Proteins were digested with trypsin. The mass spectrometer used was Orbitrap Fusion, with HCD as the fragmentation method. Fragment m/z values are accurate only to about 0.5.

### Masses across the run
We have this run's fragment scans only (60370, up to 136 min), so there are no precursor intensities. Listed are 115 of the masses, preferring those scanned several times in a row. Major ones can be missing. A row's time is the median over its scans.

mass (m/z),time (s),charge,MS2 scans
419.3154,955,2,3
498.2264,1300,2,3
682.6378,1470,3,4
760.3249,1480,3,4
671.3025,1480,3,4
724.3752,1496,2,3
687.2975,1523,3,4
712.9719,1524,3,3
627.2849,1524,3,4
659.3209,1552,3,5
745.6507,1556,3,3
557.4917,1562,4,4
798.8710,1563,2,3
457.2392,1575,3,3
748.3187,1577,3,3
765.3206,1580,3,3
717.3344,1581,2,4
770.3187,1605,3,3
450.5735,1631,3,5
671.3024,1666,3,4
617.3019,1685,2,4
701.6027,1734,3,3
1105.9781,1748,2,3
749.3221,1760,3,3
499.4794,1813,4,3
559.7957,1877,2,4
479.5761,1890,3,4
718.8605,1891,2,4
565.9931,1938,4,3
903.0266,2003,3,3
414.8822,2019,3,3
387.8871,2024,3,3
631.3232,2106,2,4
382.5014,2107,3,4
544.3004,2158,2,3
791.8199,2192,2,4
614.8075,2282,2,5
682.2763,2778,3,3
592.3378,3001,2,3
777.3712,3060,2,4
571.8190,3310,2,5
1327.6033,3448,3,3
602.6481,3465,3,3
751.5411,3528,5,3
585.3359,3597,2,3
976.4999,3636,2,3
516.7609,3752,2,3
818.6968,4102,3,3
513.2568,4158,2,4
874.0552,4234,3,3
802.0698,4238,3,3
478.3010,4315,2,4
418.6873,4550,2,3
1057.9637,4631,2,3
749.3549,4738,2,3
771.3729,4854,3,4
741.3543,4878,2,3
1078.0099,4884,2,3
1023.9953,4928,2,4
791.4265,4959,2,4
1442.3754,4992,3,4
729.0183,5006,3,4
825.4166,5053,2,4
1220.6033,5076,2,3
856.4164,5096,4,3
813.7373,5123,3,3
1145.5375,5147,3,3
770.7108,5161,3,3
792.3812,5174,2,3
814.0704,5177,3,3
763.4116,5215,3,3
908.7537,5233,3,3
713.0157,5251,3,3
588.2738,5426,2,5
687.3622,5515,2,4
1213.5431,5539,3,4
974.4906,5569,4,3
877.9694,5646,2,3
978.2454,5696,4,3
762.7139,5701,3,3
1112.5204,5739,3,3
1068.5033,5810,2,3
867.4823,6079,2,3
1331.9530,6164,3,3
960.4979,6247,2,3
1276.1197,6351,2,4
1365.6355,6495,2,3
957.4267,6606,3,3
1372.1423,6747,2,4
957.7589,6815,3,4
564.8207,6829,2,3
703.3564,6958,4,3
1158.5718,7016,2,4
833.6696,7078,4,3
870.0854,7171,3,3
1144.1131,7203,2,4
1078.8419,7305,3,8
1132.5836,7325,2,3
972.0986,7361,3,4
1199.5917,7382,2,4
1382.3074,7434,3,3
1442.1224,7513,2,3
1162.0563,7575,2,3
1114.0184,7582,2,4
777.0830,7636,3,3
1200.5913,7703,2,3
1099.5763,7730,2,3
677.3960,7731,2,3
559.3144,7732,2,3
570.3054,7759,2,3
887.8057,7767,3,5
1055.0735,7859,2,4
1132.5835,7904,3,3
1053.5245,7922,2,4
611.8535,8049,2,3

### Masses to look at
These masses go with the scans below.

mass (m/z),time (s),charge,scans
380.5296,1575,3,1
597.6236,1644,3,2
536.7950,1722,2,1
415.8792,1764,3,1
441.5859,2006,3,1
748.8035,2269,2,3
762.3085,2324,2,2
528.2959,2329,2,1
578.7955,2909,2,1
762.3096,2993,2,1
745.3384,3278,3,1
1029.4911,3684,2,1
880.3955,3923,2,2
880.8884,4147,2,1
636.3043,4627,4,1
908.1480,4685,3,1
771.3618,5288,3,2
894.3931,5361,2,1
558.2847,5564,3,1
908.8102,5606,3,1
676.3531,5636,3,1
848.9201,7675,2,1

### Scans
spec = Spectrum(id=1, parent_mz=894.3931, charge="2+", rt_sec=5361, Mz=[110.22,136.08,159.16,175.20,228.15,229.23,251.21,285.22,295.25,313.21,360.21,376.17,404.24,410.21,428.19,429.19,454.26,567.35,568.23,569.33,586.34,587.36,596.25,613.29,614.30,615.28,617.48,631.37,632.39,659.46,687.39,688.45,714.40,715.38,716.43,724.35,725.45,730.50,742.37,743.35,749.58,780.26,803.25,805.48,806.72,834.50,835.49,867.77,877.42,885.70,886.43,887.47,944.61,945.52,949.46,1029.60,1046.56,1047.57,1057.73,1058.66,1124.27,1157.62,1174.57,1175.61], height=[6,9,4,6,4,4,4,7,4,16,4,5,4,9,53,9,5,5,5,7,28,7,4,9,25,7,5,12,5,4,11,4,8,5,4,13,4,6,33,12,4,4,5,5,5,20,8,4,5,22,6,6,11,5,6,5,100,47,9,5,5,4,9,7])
ID: [Formyl]-FHDWQPDFTPENAR
Chance of being right: 90%
Matched peaks:
ion	m/z
H immonium	110.22
W immonium	159.16
y1	175.20
y2-H2O	228.15
y2-NH3	229.23
a2	285.22
b2-H2O	295.25
b2	313.21
y3	360.21
b3-H2O	410.21
b3	428.19
b3 isotope	429.19
y5-NH3	569.33
y5	586.34
y5 isotope	587.36
b4-H2O	596.25
b4	614.30
b4 isotope	615.28
y6	687.39
y6 isotope	688.45
a5	714.40
b5-H2O	724.35
b5	742.37
b5 isotope	743.35
y7	834.50
y7 isotope	835.49
precursor-H2O²⁺	885.70
y8	949.46
y9-NH3	1029.60
y9	1046.56
y9 isotope	1047.57
y10-NH3	1157.62
y10	1174.57
y10 isotope	1175.61

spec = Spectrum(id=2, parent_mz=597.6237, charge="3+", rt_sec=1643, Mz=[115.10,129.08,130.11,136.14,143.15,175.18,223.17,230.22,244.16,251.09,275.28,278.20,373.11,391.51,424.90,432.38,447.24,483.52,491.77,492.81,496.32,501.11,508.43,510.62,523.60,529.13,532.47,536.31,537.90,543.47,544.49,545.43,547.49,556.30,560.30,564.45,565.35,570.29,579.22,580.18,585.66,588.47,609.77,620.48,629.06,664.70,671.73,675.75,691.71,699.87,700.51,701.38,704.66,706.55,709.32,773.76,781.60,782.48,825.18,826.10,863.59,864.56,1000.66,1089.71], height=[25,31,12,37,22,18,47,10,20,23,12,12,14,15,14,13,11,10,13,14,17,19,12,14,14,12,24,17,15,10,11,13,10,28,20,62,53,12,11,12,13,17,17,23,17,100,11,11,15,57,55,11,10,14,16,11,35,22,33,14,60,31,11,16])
ID: AASYAAQQHPQAAASYR
Chance of being right: 99%
Matched peaks:
ion	m/z
a2	115.10
Y immonium	136.14
b2	143.15
y1	175.18
b3	230.22
y8²⁺	432.38
y4	496.32
y9²⁺	501.11
y11²⁺	629.06
y12²⁺	664.70
y13²⁺	699.87
y14²⁺	781.60
y15²⁺	825.18
y8	863.59
y8 isotope	864.56
y9	1000.66

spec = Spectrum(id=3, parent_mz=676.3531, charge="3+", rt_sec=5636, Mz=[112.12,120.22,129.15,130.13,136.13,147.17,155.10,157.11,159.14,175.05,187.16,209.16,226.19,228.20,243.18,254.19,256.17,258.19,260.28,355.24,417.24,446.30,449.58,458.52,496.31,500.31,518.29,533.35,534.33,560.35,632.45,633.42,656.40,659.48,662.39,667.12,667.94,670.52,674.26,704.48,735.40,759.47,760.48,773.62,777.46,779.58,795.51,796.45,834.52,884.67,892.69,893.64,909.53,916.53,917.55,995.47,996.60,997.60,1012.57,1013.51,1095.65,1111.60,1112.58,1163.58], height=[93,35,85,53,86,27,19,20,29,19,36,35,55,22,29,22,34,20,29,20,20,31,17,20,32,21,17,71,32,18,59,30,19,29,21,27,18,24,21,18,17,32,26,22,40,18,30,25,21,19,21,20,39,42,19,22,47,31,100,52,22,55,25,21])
ID: NKPGVYTK[+27.9949]VCNYVSWIK
Chance of being right: 30%
Other contenders: NKPGVYT[+27.9949]KVCNYVSWIK (10%)
Matched peaks (first sequence):
ion	m/z
y1-H2O	129.15
Y immonium	136.13
y1	147.17
W immonium	159.14
b2-NH3	226.19
b2	243.18
y2	260.28
y3	446.30
b5	496.31
y4	533.35
y4 isotope	534.33
y5	632.45
y5 isotope	633.42
b6	659.48
precursor-H2O³⁺	670.52
y6	795.51
y7	909.53
b8	916.53
b8 isotope	917.55
y8-NH3	995.47
y8	1012.57
y8 isotope	1013.51
y9	1111.60
y9 isotope	1112.58

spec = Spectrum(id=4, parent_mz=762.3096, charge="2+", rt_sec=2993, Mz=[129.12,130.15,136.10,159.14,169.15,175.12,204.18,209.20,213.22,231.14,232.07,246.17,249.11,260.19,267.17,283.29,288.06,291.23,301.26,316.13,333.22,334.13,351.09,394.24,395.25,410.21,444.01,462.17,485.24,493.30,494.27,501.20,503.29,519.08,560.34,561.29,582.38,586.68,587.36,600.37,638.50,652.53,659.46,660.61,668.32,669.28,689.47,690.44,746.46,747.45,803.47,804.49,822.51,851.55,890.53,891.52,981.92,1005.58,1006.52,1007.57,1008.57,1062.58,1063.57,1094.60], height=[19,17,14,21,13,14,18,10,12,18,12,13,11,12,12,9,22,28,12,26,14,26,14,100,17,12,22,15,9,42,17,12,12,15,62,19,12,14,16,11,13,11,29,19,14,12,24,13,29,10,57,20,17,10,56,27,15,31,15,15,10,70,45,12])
ID: [+27.9949]-DSCQGDSGGPVVCSGK
Chance of being right: 25%
Other contenders: DS[+27.9949]CQGDSGGPVVCSGK (10%)
Matched peaks (first sequence):
ion	m/z
y1-H2O	129.12
y2	204.18
b2	231.14
y3	291.23
b3-H2O	316.13
b3	334.13
y4	394.24
y4 isotope	395.25
b4	462.17
y5	493.30
y5 isotope	494.27
b5-H2O	501.20
y11²⁺	503.29
b5	519.08
y7	689.47
y7 isotope	690.44
y8	746.46
y8 isotope	747.45
y9	803.47
y9 isotope	804.49
y10	890.53
y10 isotope	891.52
y11	1005.58
y11 isotope	1006.52
y12	1062.58
y12 isotope	1063.57

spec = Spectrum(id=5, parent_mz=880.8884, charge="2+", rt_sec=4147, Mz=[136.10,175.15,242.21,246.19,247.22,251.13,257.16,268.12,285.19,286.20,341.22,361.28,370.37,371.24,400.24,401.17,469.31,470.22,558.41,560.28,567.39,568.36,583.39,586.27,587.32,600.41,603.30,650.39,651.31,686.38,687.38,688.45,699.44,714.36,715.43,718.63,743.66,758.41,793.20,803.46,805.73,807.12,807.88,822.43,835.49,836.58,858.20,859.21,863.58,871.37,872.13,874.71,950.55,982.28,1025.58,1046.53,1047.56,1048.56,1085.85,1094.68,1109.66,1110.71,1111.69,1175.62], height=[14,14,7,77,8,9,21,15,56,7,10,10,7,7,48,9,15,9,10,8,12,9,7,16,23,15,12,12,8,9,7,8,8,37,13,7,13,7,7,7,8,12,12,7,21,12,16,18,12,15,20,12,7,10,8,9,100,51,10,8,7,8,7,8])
ID: FHDWQPDFTPEN[Deamidated]AR
Chance of being right: 99%
Matched peaks:
ion	m/z
y1	175.15
y2	246.19
a2	257.16
b2	285.19
y3	361.28
b3	400.24
b3 isotope	401.17
b4	586.27
y5	587.32
a5	686.38
y6	688.45
b5	714.36
b5 isotope	715.43
b12²⁺	758.41
y7	835.49
y7 isotope	836.58
precursor-H2O²⁺	872.13
y8	950.55
y9	1047.56
y9 isotope	1048.56
y10	1175.62

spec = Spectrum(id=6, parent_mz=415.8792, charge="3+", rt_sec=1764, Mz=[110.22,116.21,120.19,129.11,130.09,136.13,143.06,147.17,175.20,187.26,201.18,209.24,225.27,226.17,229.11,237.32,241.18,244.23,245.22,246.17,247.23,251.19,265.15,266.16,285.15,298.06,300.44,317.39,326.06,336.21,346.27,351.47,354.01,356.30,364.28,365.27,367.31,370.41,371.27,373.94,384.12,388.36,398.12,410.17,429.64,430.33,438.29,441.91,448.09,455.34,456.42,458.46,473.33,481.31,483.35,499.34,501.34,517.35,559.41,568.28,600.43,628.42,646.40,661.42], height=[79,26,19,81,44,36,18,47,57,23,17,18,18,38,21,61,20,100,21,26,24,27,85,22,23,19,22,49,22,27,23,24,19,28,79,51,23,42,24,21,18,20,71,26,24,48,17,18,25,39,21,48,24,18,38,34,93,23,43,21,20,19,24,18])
ID: [Formyl]-VHVHVEEGSPK
Chance of being right: 85%
Matched peaks:
ion	m/z
H immonium	110.22
y1-H2O	129.11
y1	147.17
y2-H2O	226.17
y2	244.23
b2	265.15
b3-H2O	346.27
b3	364.28
y4	388.36
precursor-H2O³⁺	410.17
y8²⁺	441.91
b8²⁺	458.46
a4	473.33
b4-H2O	483.35
b4	501.34
y5	517.35
b5	600.43
y6	646.40

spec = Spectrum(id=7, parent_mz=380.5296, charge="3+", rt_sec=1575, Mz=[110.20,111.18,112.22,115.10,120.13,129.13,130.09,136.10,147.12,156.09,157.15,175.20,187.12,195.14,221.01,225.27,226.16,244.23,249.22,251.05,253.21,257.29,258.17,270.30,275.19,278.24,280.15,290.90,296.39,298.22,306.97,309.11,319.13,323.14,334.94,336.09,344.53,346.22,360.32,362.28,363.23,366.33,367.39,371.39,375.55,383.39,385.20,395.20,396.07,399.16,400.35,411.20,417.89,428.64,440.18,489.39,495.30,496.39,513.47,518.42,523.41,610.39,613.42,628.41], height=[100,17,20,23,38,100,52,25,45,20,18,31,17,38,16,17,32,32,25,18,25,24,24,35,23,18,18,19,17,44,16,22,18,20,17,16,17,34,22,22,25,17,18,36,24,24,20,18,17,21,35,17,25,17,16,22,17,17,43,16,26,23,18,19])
ID: CGHTNNLRPK
Chance of being right: 90%
Matched peaks:
ion	m/z
H immonium	110.20
y1-H2O	129.13
y1	147.12
y2-H2O	226.16
y2	244.23
b5²⁺ or y4²⁺	257.29
a3	270.30
b3-H2O	280.15
b3	298.22
y6²⁺	371.39
b4	399.16
y3	400.35
y4-NH3	496.39
y4	513.47

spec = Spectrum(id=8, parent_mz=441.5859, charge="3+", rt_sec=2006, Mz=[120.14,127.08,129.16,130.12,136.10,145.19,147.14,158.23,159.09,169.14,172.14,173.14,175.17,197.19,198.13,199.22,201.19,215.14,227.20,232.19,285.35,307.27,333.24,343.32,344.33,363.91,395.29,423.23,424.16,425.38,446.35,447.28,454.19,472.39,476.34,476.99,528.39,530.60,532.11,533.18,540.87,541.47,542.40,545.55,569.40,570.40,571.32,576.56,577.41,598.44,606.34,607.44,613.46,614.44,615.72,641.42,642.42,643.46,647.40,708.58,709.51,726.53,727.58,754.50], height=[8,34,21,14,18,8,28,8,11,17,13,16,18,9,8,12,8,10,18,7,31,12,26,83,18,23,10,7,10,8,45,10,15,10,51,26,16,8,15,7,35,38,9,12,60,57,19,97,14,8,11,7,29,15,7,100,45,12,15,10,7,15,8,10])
ID: INRGEAIPEPVK
Chance of being right: 90%
Matched peaks:
ion	m/z
y1-H2O	129.16
y1	147.14
y3²⁺	172.14
y5²⁺	285.35
y3	343.32
b4-H2O	423.23
y4	472.39
y5	569.40
b6	641.42
b6 isotope	642.42
b7	754.50

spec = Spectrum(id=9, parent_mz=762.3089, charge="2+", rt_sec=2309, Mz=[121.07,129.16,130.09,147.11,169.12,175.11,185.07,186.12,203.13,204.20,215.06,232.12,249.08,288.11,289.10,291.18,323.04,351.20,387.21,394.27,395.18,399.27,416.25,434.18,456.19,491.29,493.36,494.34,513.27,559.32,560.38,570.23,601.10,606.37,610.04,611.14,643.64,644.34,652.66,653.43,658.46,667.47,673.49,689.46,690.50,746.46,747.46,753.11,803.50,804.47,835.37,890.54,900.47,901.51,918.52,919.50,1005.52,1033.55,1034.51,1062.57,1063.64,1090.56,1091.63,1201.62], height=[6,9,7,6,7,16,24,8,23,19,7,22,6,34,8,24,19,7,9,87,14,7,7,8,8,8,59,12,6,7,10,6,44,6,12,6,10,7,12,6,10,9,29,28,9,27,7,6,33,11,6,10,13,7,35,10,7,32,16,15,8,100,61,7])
ID: DSCQGDS[+27.9949]GGPVVCSGK
Chance of being right: 40%
Matched peaks:
ion	m/z
y1-H2O	129.16
y1	147.11
a2	175.11
b2-H2O	185.07
b2	203.13
y2	204.20
b3-H2O	288.11
y3	291.18
y4	394.27
y4 isotope	395.18
b4-H2O	416.25
b4	434.18
b5	491.29
y5	493.36
y5 isotope	494.34
b6	606.37
y13²⁺	610.04
y7	689.46
y7 isotope	690.50
y8	746.46
y8 isotope	747.46
y9	803.50
y9 isotope	804.47
b9	835.37
y10-H2O	900.47
y10	918.52
y10 isotope	919.50
y11	1033.55
y11 isotope	1034.51
y12	1090.56
y12 isotope	1091.63
y13-NH3	1201.62

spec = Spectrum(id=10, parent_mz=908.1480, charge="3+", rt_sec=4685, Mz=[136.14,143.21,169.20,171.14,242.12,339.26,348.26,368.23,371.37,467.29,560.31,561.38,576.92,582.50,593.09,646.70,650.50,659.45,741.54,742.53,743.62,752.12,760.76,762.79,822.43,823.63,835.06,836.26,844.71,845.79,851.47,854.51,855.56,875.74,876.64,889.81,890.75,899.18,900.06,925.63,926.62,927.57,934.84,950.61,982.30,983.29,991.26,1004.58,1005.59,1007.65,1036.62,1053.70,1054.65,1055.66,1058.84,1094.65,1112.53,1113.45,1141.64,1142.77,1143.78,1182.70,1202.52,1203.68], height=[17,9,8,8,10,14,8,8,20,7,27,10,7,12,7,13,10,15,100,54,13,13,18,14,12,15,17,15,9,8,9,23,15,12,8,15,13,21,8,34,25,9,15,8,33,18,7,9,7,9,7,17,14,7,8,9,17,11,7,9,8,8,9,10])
ID: AVAEQGYREPTPIQQQAIPAVLEGR picked at isotope +1
Chance of being right: 40%
Other contenders: AVAEQGYREPTPIQQQ[Deamidated]AIPAVLEGR (25%); AVAEQGYREPTPIQQ[Deamidated]QAIPAVLEGR (20%)
Matched peaks (first sequence):
ion	m/z
Y immonium	136.14
a2	143.21
b2	171.14
b4 or y7²⁺	371.37
b12²⁺	650.50
y7	741.54
y7 isotope	742.53
y14²⁺	760.76
b15²⁺	835.06
y8	854.51
y8 isotope	855.56
b16²⁺	899.18
y9	925.63
y9 isotope	926.62
b17²⁺	934.84
b18-H2O²⁺	982.30
b18²⁺	991.26
b9	1004.58
b9 isotope	1005.59
y10-NH3	1036.62
y10	1053.70
y20²⁺	1112.53
b11	1202.52

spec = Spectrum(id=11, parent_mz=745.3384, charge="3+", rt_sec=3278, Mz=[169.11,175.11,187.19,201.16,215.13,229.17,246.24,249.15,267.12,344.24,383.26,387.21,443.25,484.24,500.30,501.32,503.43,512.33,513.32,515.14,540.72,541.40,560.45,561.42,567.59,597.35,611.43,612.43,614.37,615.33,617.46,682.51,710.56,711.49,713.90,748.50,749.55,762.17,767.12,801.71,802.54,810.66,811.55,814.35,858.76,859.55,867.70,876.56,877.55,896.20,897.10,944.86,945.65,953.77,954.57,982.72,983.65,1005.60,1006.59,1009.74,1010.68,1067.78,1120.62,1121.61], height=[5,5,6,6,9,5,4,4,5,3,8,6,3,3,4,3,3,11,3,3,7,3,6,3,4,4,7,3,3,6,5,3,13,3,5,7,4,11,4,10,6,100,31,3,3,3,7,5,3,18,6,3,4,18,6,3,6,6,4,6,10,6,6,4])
ID: VDLDGNPCGELDEQHVEHAR picked at isotope +1
Chance of being right: 90%
Matched peaks:
ion	m/z
y1	175.11
a2	187.19
b2	215.13
y2-NH3	229.17
y2	246.24
y3	383.26
b4	443.25
b5	500.30
y4	512.33
y4 isotope	513.32
b6-NH3	597.35
y5	611.43
y5 isotope	612.43
b6	614.37
y10²⁺	617.46
y12²⁺	710.56
y6	748.50
y6 isotope	749.55
y13²⁺	762.17
y14-H2O²⁺	801.71
y14²⁺	810.66
b8	814.35
y7-NH3	859.55
y7	876.56
y7 isotope	877.55
y16²⁺	896.20
y17²⁺	953.77
y8	1005.60
y8 isotope	1006.59
y9	1120.62
y9 isotope	1121.61

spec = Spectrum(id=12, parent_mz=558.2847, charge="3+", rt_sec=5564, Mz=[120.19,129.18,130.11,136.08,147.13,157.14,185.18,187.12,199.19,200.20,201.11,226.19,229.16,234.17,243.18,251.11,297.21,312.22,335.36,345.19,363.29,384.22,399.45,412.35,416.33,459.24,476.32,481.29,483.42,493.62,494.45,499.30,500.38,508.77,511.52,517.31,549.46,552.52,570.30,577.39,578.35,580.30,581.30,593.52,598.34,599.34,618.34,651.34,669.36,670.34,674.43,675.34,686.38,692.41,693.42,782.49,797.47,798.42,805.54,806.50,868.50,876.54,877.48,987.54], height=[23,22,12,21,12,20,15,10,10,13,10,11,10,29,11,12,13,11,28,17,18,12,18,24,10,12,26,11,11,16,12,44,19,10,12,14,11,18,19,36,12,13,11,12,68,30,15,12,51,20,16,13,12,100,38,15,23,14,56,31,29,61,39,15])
ID: SPQADVAQALDTLESK
Chance of being right: 98%
Matched peaks:
ion	m/z
y1-H2O	129.18
y1	147.13
a2	157.14
b2	185.18
y2	234.17
y3	363.29
b4	384.22
b8²⁺	399.45
y4	476.32
b5-H2O	481.29
b5	499.30
b5 isotope	500.38
precursor-H2O³⁺	552.52
y5	577.39
y5 isotope	578.35
b6-H2O	580.30
b6	598.34
b7-H2O	651.34
b7	669.36
b7 isotope	670.34
y6-H2O	674.43
y6	692.41
y6 isotope	693.42
b8	797.47
b8 isotope	798.42
y7	805.54
y7 isotope	806.50
b9	868.50
y8	876.54
y8 isotope	877.48
y9-NH3	987.54

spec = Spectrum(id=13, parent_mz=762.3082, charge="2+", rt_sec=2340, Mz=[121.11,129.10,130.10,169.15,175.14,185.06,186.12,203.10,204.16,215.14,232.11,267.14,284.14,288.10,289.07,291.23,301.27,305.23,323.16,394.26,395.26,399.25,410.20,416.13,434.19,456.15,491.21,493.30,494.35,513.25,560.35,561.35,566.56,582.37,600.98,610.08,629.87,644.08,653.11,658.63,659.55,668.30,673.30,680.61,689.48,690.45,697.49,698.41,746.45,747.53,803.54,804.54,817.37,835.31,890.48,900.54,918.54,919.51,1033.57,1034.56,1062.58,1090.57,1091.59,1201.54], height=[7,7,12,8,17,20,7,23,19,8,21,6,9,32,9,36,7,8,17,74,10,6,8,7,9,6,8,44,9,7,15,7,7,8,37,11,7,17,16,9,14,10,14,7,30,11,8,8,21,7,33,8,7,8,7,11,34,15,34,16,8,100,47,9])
ID: DSCQGDS[+27.9949]GGPVVCSGK
Chance of being right: 40%
Matched peaks:
ion	m/z
y1-H2O	129.10
y1-NH3	130.10
a2	175.14
b2-H2O	185.06
b2	203.10
b3-H2O	288.10
y3	291.23
y4	394.26
y4 isotope	395.26
b4-H2O	416.13
b4	434.19
b5	491.21
y5	493.30
y5 isotope	494.35
y13-H2O²⁺	600.98
y13²⁺	610.08
y7	689.48
y7 isotope	690.45
y8	746.45
y8 isotope	747.53
y9	803.54
y9 isotope	804.54
b9-H2O	817.37
b9	835.31
y10-H2O	900.54
y10	918.54
y10 isotope	919.51
y11	1033.57
y11 isotope	1034.56
y12	1090.57
y12 isotope	1091.59
y13-NH3	1201.54

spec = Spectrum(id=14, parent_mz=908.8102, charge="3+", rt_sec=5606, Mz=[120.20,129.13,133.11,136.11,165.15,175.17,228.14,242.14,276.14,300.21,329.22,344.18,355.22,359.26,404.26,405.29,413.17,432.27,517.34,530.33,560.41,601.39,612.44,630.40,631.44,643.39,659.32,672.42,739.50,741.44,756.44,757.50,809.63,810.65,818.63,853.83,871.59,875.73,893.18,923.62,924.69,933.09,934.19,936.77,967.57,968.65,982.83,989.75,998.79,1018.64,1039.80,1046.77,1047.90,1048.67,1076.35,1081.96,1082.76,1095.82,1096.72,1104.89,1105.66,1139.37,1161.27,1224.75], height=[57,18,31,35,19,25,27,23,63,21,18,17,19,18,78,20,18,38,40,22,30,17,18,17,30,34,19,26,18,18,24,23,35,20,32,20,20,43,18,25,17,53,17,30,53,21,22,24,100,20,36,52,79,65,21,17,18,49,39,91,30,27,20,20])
ID: FQQIIVMDNGQIIEQGTHAELLAR
Chance of being right: 99%
Matched peaks:
ion	m/z
F immonium	120.20
y1	175.17
b2	276.14
y3	359.26
b3	404.26
b3 isotope	405.29
b4	517.34
y5	601.39
b5-H2O	612.44
b5	630.40
y6	672.42
y7	809.63
y7 isotope	810.65
y15²⁺	818.63
y16²⁺	875.73
y17²⁺	933.09
y9	967.57
y9 isotope	968.65
y18-H2O²⁺	989.75
y18²⁺	998.79
y19²⁺	1047.90
y10 or y20-H2O²⁺	1095.82
y20²⁺	1104.89
y21²⁺	1161.27
y11	1224.75

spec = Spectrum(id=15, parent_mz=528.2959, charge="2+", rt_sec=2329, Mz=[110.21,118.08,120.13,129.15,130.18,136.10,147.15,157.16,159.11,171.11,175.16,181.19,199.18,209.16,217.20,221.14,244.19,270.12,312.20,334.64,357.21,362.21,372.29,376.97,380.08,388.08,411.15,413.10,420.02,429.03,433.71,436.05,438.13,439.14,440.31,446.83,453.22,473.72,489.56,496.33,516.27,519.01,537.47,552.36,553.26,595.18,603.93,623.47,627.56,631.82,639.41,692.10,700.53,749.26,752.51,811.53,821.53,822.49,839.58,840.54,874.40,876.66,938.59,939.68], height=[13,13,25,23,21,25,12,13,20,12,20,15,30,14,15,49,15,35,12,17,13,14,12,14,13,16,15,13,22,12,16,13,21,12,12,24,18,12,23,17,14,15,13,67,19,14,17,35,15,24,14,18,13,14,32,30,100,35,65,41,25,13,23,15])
ID: RQPAVAESVV
Chance of being right: 99%
Matched peaks:
ion	m/z
y1	118.08
a1	129.15
y2-H2O	199.18
y2	217.20
b4	453.22
b5	552.36
b5 isotope	553.26
b6	623.47
b7	752.51
b8-H2O	821.53
b8-H2O isotope	822.49
b8	839.58
b8 isotope	840.54
b9	938.59
b9 isotope	939.68

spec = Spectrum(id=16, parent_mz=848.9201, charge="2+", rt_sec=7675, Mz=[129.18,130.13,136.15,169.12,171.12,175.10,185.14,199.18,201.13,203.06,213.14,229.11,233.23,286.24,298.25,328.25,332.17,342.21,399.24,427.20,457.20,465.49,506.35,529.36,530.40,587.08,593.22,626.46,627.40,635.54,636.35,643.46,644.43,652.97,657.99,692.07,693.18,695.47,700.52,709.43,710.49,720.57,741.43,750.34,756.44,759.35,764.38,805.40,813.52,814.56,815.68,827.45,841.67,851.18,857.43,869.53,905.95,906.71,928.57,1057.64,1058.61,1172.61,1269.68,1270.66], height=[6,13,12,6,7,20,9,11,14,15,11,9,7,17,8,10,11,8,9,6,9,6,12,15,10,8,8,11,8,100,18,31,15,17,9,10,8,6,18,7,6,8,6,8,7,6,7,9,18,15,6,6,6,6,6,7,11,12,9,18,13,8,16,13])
ID: unassigned

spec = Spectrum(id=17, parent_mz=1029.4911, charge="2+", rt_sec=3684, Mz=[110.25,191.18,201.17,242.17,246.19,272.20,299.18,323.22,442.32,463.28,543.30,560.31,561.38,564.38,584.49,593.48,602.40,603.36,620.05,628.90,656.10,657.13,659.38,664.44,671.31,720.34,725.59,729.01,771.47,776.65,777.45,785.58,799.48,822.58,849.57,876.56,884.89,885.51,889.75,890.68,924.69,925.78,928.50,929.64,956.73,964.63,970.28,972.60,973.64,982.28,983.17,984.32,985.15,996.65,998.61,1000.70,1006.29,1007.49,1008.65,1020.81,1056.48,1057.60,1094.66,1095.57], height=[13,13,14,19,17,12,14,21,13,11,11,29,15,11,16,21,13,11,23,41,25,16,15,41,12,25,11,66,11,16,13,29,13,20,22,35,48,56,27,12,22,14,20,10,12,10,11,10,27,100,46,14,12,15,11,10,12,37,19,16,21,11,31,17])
ID: ERQEQQEQEAAELQAVTA
Chance of being right: 99%
Matched peaks:
ion	m/z
y2	191.18
y3-H2O	272.20
b4	543.30
y6	602.40
b10²⁺	628.90
b11²⁺	664.44
b5	671.31
b12²⁺	729.01
a6	771.47
b6	799.48
b15²⁺	884.89
b7	928.50
b7 isotope	929.64
precursor-H2O²⁺	1020.81
b8	1056.48
b8 isotope	1057.60

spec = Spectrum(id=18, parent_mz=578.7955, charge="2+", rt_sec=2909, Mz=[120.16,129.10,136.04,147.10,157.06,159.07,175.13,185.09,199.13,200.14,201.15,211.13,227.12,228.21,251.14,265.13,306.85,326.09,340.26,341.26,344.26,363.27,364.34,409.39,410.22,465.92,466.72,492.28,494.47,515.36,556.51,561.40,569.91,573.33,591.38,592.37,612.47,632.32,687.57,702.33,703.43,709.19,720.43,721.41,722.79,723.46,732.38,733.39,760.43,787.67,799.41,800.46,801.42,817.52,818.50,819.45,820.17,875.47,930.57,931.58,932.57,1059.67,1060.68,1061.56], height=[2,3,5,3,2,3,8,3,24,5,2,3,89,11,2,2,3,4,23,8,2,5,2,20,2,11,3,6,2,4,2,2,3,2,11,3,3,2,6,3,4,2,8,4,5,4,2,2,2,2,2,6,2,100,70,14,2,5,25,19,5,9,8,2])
ID: PELPEVETSR
Chance of being right: 99%
Matched peaks:
ion	m/z
y1	175.13
a2	199.13
b2	227.12
b3	340.26
y3	363.27
y7²⁺ or a4	409.39
y8²⁺	465.92
y4	492.28
precursor-H2O²⁺	569.91
y5-H2O	573.33
y5	591.38
y5 isotope	592.37
y6-H2O	702.33
y6-NH3	703.43
y6	720.43
y6 isotope	721.41
y7-H2O	799.41
y7-NH3	800.46
y7-NH3 isotope	801.42
y7	817.52
y8	930.57
y8 isotope	931.58
y9	1059.67

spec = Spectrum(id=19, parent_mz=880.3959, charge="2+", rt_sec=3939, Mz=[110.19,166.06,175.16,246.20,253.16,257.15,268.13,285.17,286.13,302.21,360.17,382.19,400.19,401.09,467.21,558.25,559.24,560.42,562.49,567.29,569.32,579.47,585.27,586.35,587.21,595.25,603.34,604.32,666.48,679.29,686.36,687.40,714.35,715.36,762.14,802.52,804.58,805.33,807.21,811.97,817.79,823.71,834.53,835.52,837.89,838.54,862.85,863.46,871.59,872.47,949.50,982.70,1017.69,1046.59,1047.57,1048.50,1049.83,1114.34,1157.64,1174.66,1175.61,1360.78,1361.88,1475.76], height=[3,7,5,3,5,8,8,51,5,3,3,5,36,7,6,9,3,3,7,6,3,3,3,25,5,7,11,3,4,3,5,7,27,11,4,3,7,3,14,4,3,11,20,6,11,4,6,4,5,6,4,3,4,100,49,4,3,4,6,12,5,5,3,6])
Relative to scan 5, the neutral mass is about 0.99 Da lighter. Shared peaks include that scan's b2, b3, b5, y1 and y2.
ID: FHDWQPDFTPENAR
Chance of being right: 99%
Matched peaks:
ion	m/z
H immonium	110.19
y1	175.16
y2	246.20
a2	257.15
b2-NH3	268.13
b2	285.17
y3	360.17
b3-H2O	382.19
b3	400.19
b3 isotope	401.09
a4	558.25
b4 or y5	586.35
a5	686.36
y6	687.40
b5	714.35
b5 isotope	715.36
y13²⁺	807.21
y7	834.53
y7 isotope	835.52
precursor-H2O²⁺	871.59
y8	949.50
y9	1046.59
y9 isotope	1047.57
y10	1174.66
y10 isotope	1175.61
y11	1360.78
y11 isotope	1361.88
y12	1475.76

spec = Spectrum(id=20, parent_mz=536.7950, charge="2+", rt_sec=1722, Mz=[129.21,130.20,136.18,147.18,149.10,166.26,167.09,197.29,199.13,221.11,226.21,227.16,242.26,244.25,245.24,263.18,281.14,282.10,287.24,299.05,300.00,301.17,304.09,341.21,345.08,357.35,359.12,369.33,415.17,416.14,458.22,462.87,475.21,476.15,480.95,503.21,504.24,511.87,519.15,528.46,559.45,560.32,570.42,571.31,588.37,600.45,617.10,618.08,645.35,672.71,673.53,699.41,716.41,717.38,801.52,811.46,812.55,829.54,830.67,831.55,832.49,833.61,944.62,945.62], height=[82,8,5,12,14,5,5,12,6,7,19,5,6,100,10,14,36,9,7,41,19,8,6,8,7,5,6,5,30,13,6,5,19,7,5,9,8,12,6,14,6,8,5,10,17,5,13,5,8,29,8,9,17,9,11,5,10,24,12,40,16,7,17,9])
ID: KICANDAIPK
Chance of being right: 90%
Matched peaks:
ion	m/z
y1-H2O	129.21
y1	147.18
y2-H2O	226.21
b2	242.26
y2	244.25
y3	357.35
b8²⁺	415.17
b6	645.35
b7-NH3	699.41
b7	716.41
b7 isotope	717.38
a8	801.52
b8-H2O	811.46
b8-NH3	812.55
b8	829.54
b8 isotope	830.67
y8	831.55
y8 isotope	832.49
y9	944.62
y9 isotope	945.62

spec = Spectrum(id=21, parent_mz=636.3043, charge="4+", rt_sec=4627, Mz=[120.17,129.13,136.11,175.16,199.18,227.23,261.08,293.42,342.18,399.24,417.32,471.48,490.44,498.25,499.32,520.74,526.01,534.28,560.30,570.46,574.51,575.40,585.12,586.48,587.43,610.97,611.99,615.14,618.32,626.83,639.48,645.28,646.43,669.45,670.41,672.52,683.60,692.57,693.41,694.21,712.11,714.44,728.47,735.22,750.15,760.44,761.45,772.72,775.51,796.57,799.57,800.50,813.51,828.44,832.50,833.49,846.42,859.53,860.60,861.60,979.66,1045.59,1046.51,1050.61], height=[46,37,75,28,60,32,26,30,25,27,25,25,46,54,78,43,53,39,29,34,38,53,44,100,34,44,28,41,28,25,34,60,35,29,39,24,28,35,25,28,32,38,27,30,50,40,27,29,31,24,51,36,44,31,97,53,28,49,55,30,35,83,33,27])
ID: TDEATEQAVVDYAVAFPTHGQHR
Chance of being right: 99%
Matched peaks:
ion	m/z
F immonium	120.17
Y immonium	136.11
y1	175.16
b4-H2O	399.24
y11²⁺	610.97
y12-H2O²⁺	683.60
y12²⁺	692.57
y6	735.22
y13²⁺	750.15
y14²⁺	799.57
y7	832.50
y7 isotope	833.49
b8	846.42
y8	979.66
y9	1050.61

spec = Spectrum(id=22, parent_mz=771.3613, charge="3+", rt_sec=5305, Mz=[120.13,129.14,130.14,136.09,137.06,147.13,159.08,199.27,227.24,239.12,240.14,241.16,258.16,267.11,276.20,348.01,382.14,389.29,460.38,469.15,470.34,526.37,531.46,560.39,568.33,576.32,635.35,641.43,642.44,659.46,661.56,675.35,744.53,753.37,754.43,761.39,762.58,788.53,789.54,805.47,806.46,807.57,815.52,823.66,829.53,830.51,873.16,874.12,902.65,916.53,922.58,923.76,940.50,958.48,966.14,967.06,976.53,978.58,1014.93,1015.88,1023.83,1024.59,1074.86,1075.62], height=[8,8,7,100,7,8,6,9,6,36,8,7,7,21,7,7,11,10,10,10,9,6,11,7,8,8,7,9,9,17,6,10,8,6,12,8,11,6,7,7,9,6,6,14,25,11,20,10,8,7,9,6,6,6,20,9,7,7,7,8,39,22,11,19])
ID: YCDSVVCHIN[+0.9840]GYQGIQAALEK
Chance of being right: 65%
Other contenders: YCDSVVCHINGYQ[+0.9840]GIQAALEK (25%)
Matched peaks (first sequence):
ion	m/z
y1-H2O	129.14
Y immonium	136.09
y1	147.13
a2	239.12
y2-H2O	258.16
b2	267.11
y2	276.20
b3	382.14
y3	389.29
y4	460.38
b4	469.15
y5	531.46
y6-H2O	641.43
y6-NH3	642.44
y6	659.46
y7-H2O	754.43
y15²⁺	823.66
y8	829.53
y8 isotope	830.51
y16²⁺	873.16
y17²⁺	922.58
y9-NH3	940.50
y18²⁺	966.14
y19²⁺	1023.83

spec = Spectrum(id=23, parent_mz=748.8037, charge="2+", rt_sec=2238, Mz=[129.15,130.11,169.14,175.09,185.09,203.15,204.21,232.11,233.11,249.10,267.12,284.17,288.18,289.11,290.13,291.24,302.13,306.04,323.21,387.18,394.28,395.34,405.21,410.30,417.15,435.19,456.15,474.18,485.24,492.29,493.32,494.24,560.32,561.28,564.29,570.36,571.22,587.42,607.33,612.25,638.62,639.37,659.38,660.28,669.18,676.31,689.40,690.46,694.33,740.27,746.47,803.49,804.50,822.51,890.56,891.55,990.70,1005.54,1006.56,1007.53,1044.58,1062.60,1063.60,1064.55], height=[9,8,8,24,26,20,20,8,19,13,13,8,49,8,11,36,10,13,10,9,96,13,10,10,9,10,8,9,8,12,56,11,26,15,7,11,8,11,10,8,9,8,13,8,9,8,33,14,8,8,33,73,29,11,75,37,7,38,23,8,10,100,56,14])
ID: DSCQ[+0.9840]GDSGGPVVCSGK
Chance of being right: 90%
Matched peaks:
ion	m/z
y1-H2O	129.15
a2	175.09
b2-H2O	185.09
b2	203.15
y2	204.21
b3-H2O	288.18
y3	291.24
b3	306.04
y4	394.28
y4 isotope	395.34
b4-H2O	417.15
b4	435.19
b5-H2O	474.18
b5	492.29
y5	493.32
y5 isotope	494.24
b6	607.33
b7-H2O	676.31
y7	689.40
y7 isotope	690.46
b7	694.33
y8	746.47
y9	803.49
y9 isotope	804.50
y10	890.56
y10 isotope	891.55
y11	1005.54
y11 isotope	1006.56
y12-H2O	1044.58
y12	1062.60
y12 isotope	1063.60

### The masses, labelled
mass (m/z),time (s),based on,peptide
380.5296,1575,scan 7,CGHTNNLRPK
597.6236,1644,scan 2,AASYAAQQHPQAAASYR
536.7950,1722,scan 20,KICANDAIPK
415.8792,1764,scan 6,[Formyl]-VHVHVEEGSPK
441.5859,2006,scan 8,INRGEAIPEPVK
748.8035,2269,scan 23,DSCQ[+0.9840]GDSGGPVVCSGK
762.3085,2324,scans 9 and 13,DSCQGDS[+27.9949]GGPVVCSGK (only a guess)
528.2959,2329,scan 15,RQPAVAESVV
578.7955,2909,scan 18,PELPEVETSR
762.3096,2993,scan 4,[+27.9949]-DSCQGDSGGPVVCSGK (only a guess)
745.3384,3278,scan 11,VDLDGNPCGELDEQHVEHAR picked at isotope +1
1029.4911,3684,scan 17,ERQEQQEQEAAELQAVTA
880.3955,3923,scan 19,FHDWQPDFTPENAR
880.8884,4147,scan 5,FHDWQPDFTPEN[Deamidated]AR
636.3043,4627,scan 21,TDEATEQAVVDYAVAFPTHGQHR
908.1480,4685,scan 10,AVAEQGYREPTPIQQQAIPAVLEGR picked at isotope +1 (modification uncertain)
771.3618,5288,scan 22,YCDSVVCHIN[+0.9840]GYQGIQAALEK (site uncertain)
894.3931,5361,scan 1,[Formyl]-FHDWQPDFTPENAR
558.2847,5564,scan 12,SPQADVAQALDTLESK
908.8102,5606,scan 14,FQQIIVMDNGQIIEQGTHAELLAR
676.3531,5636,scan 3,NKPGVYTK[+27.9949]VCNYVSWIK (only a guess)
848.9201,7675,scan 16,unassigned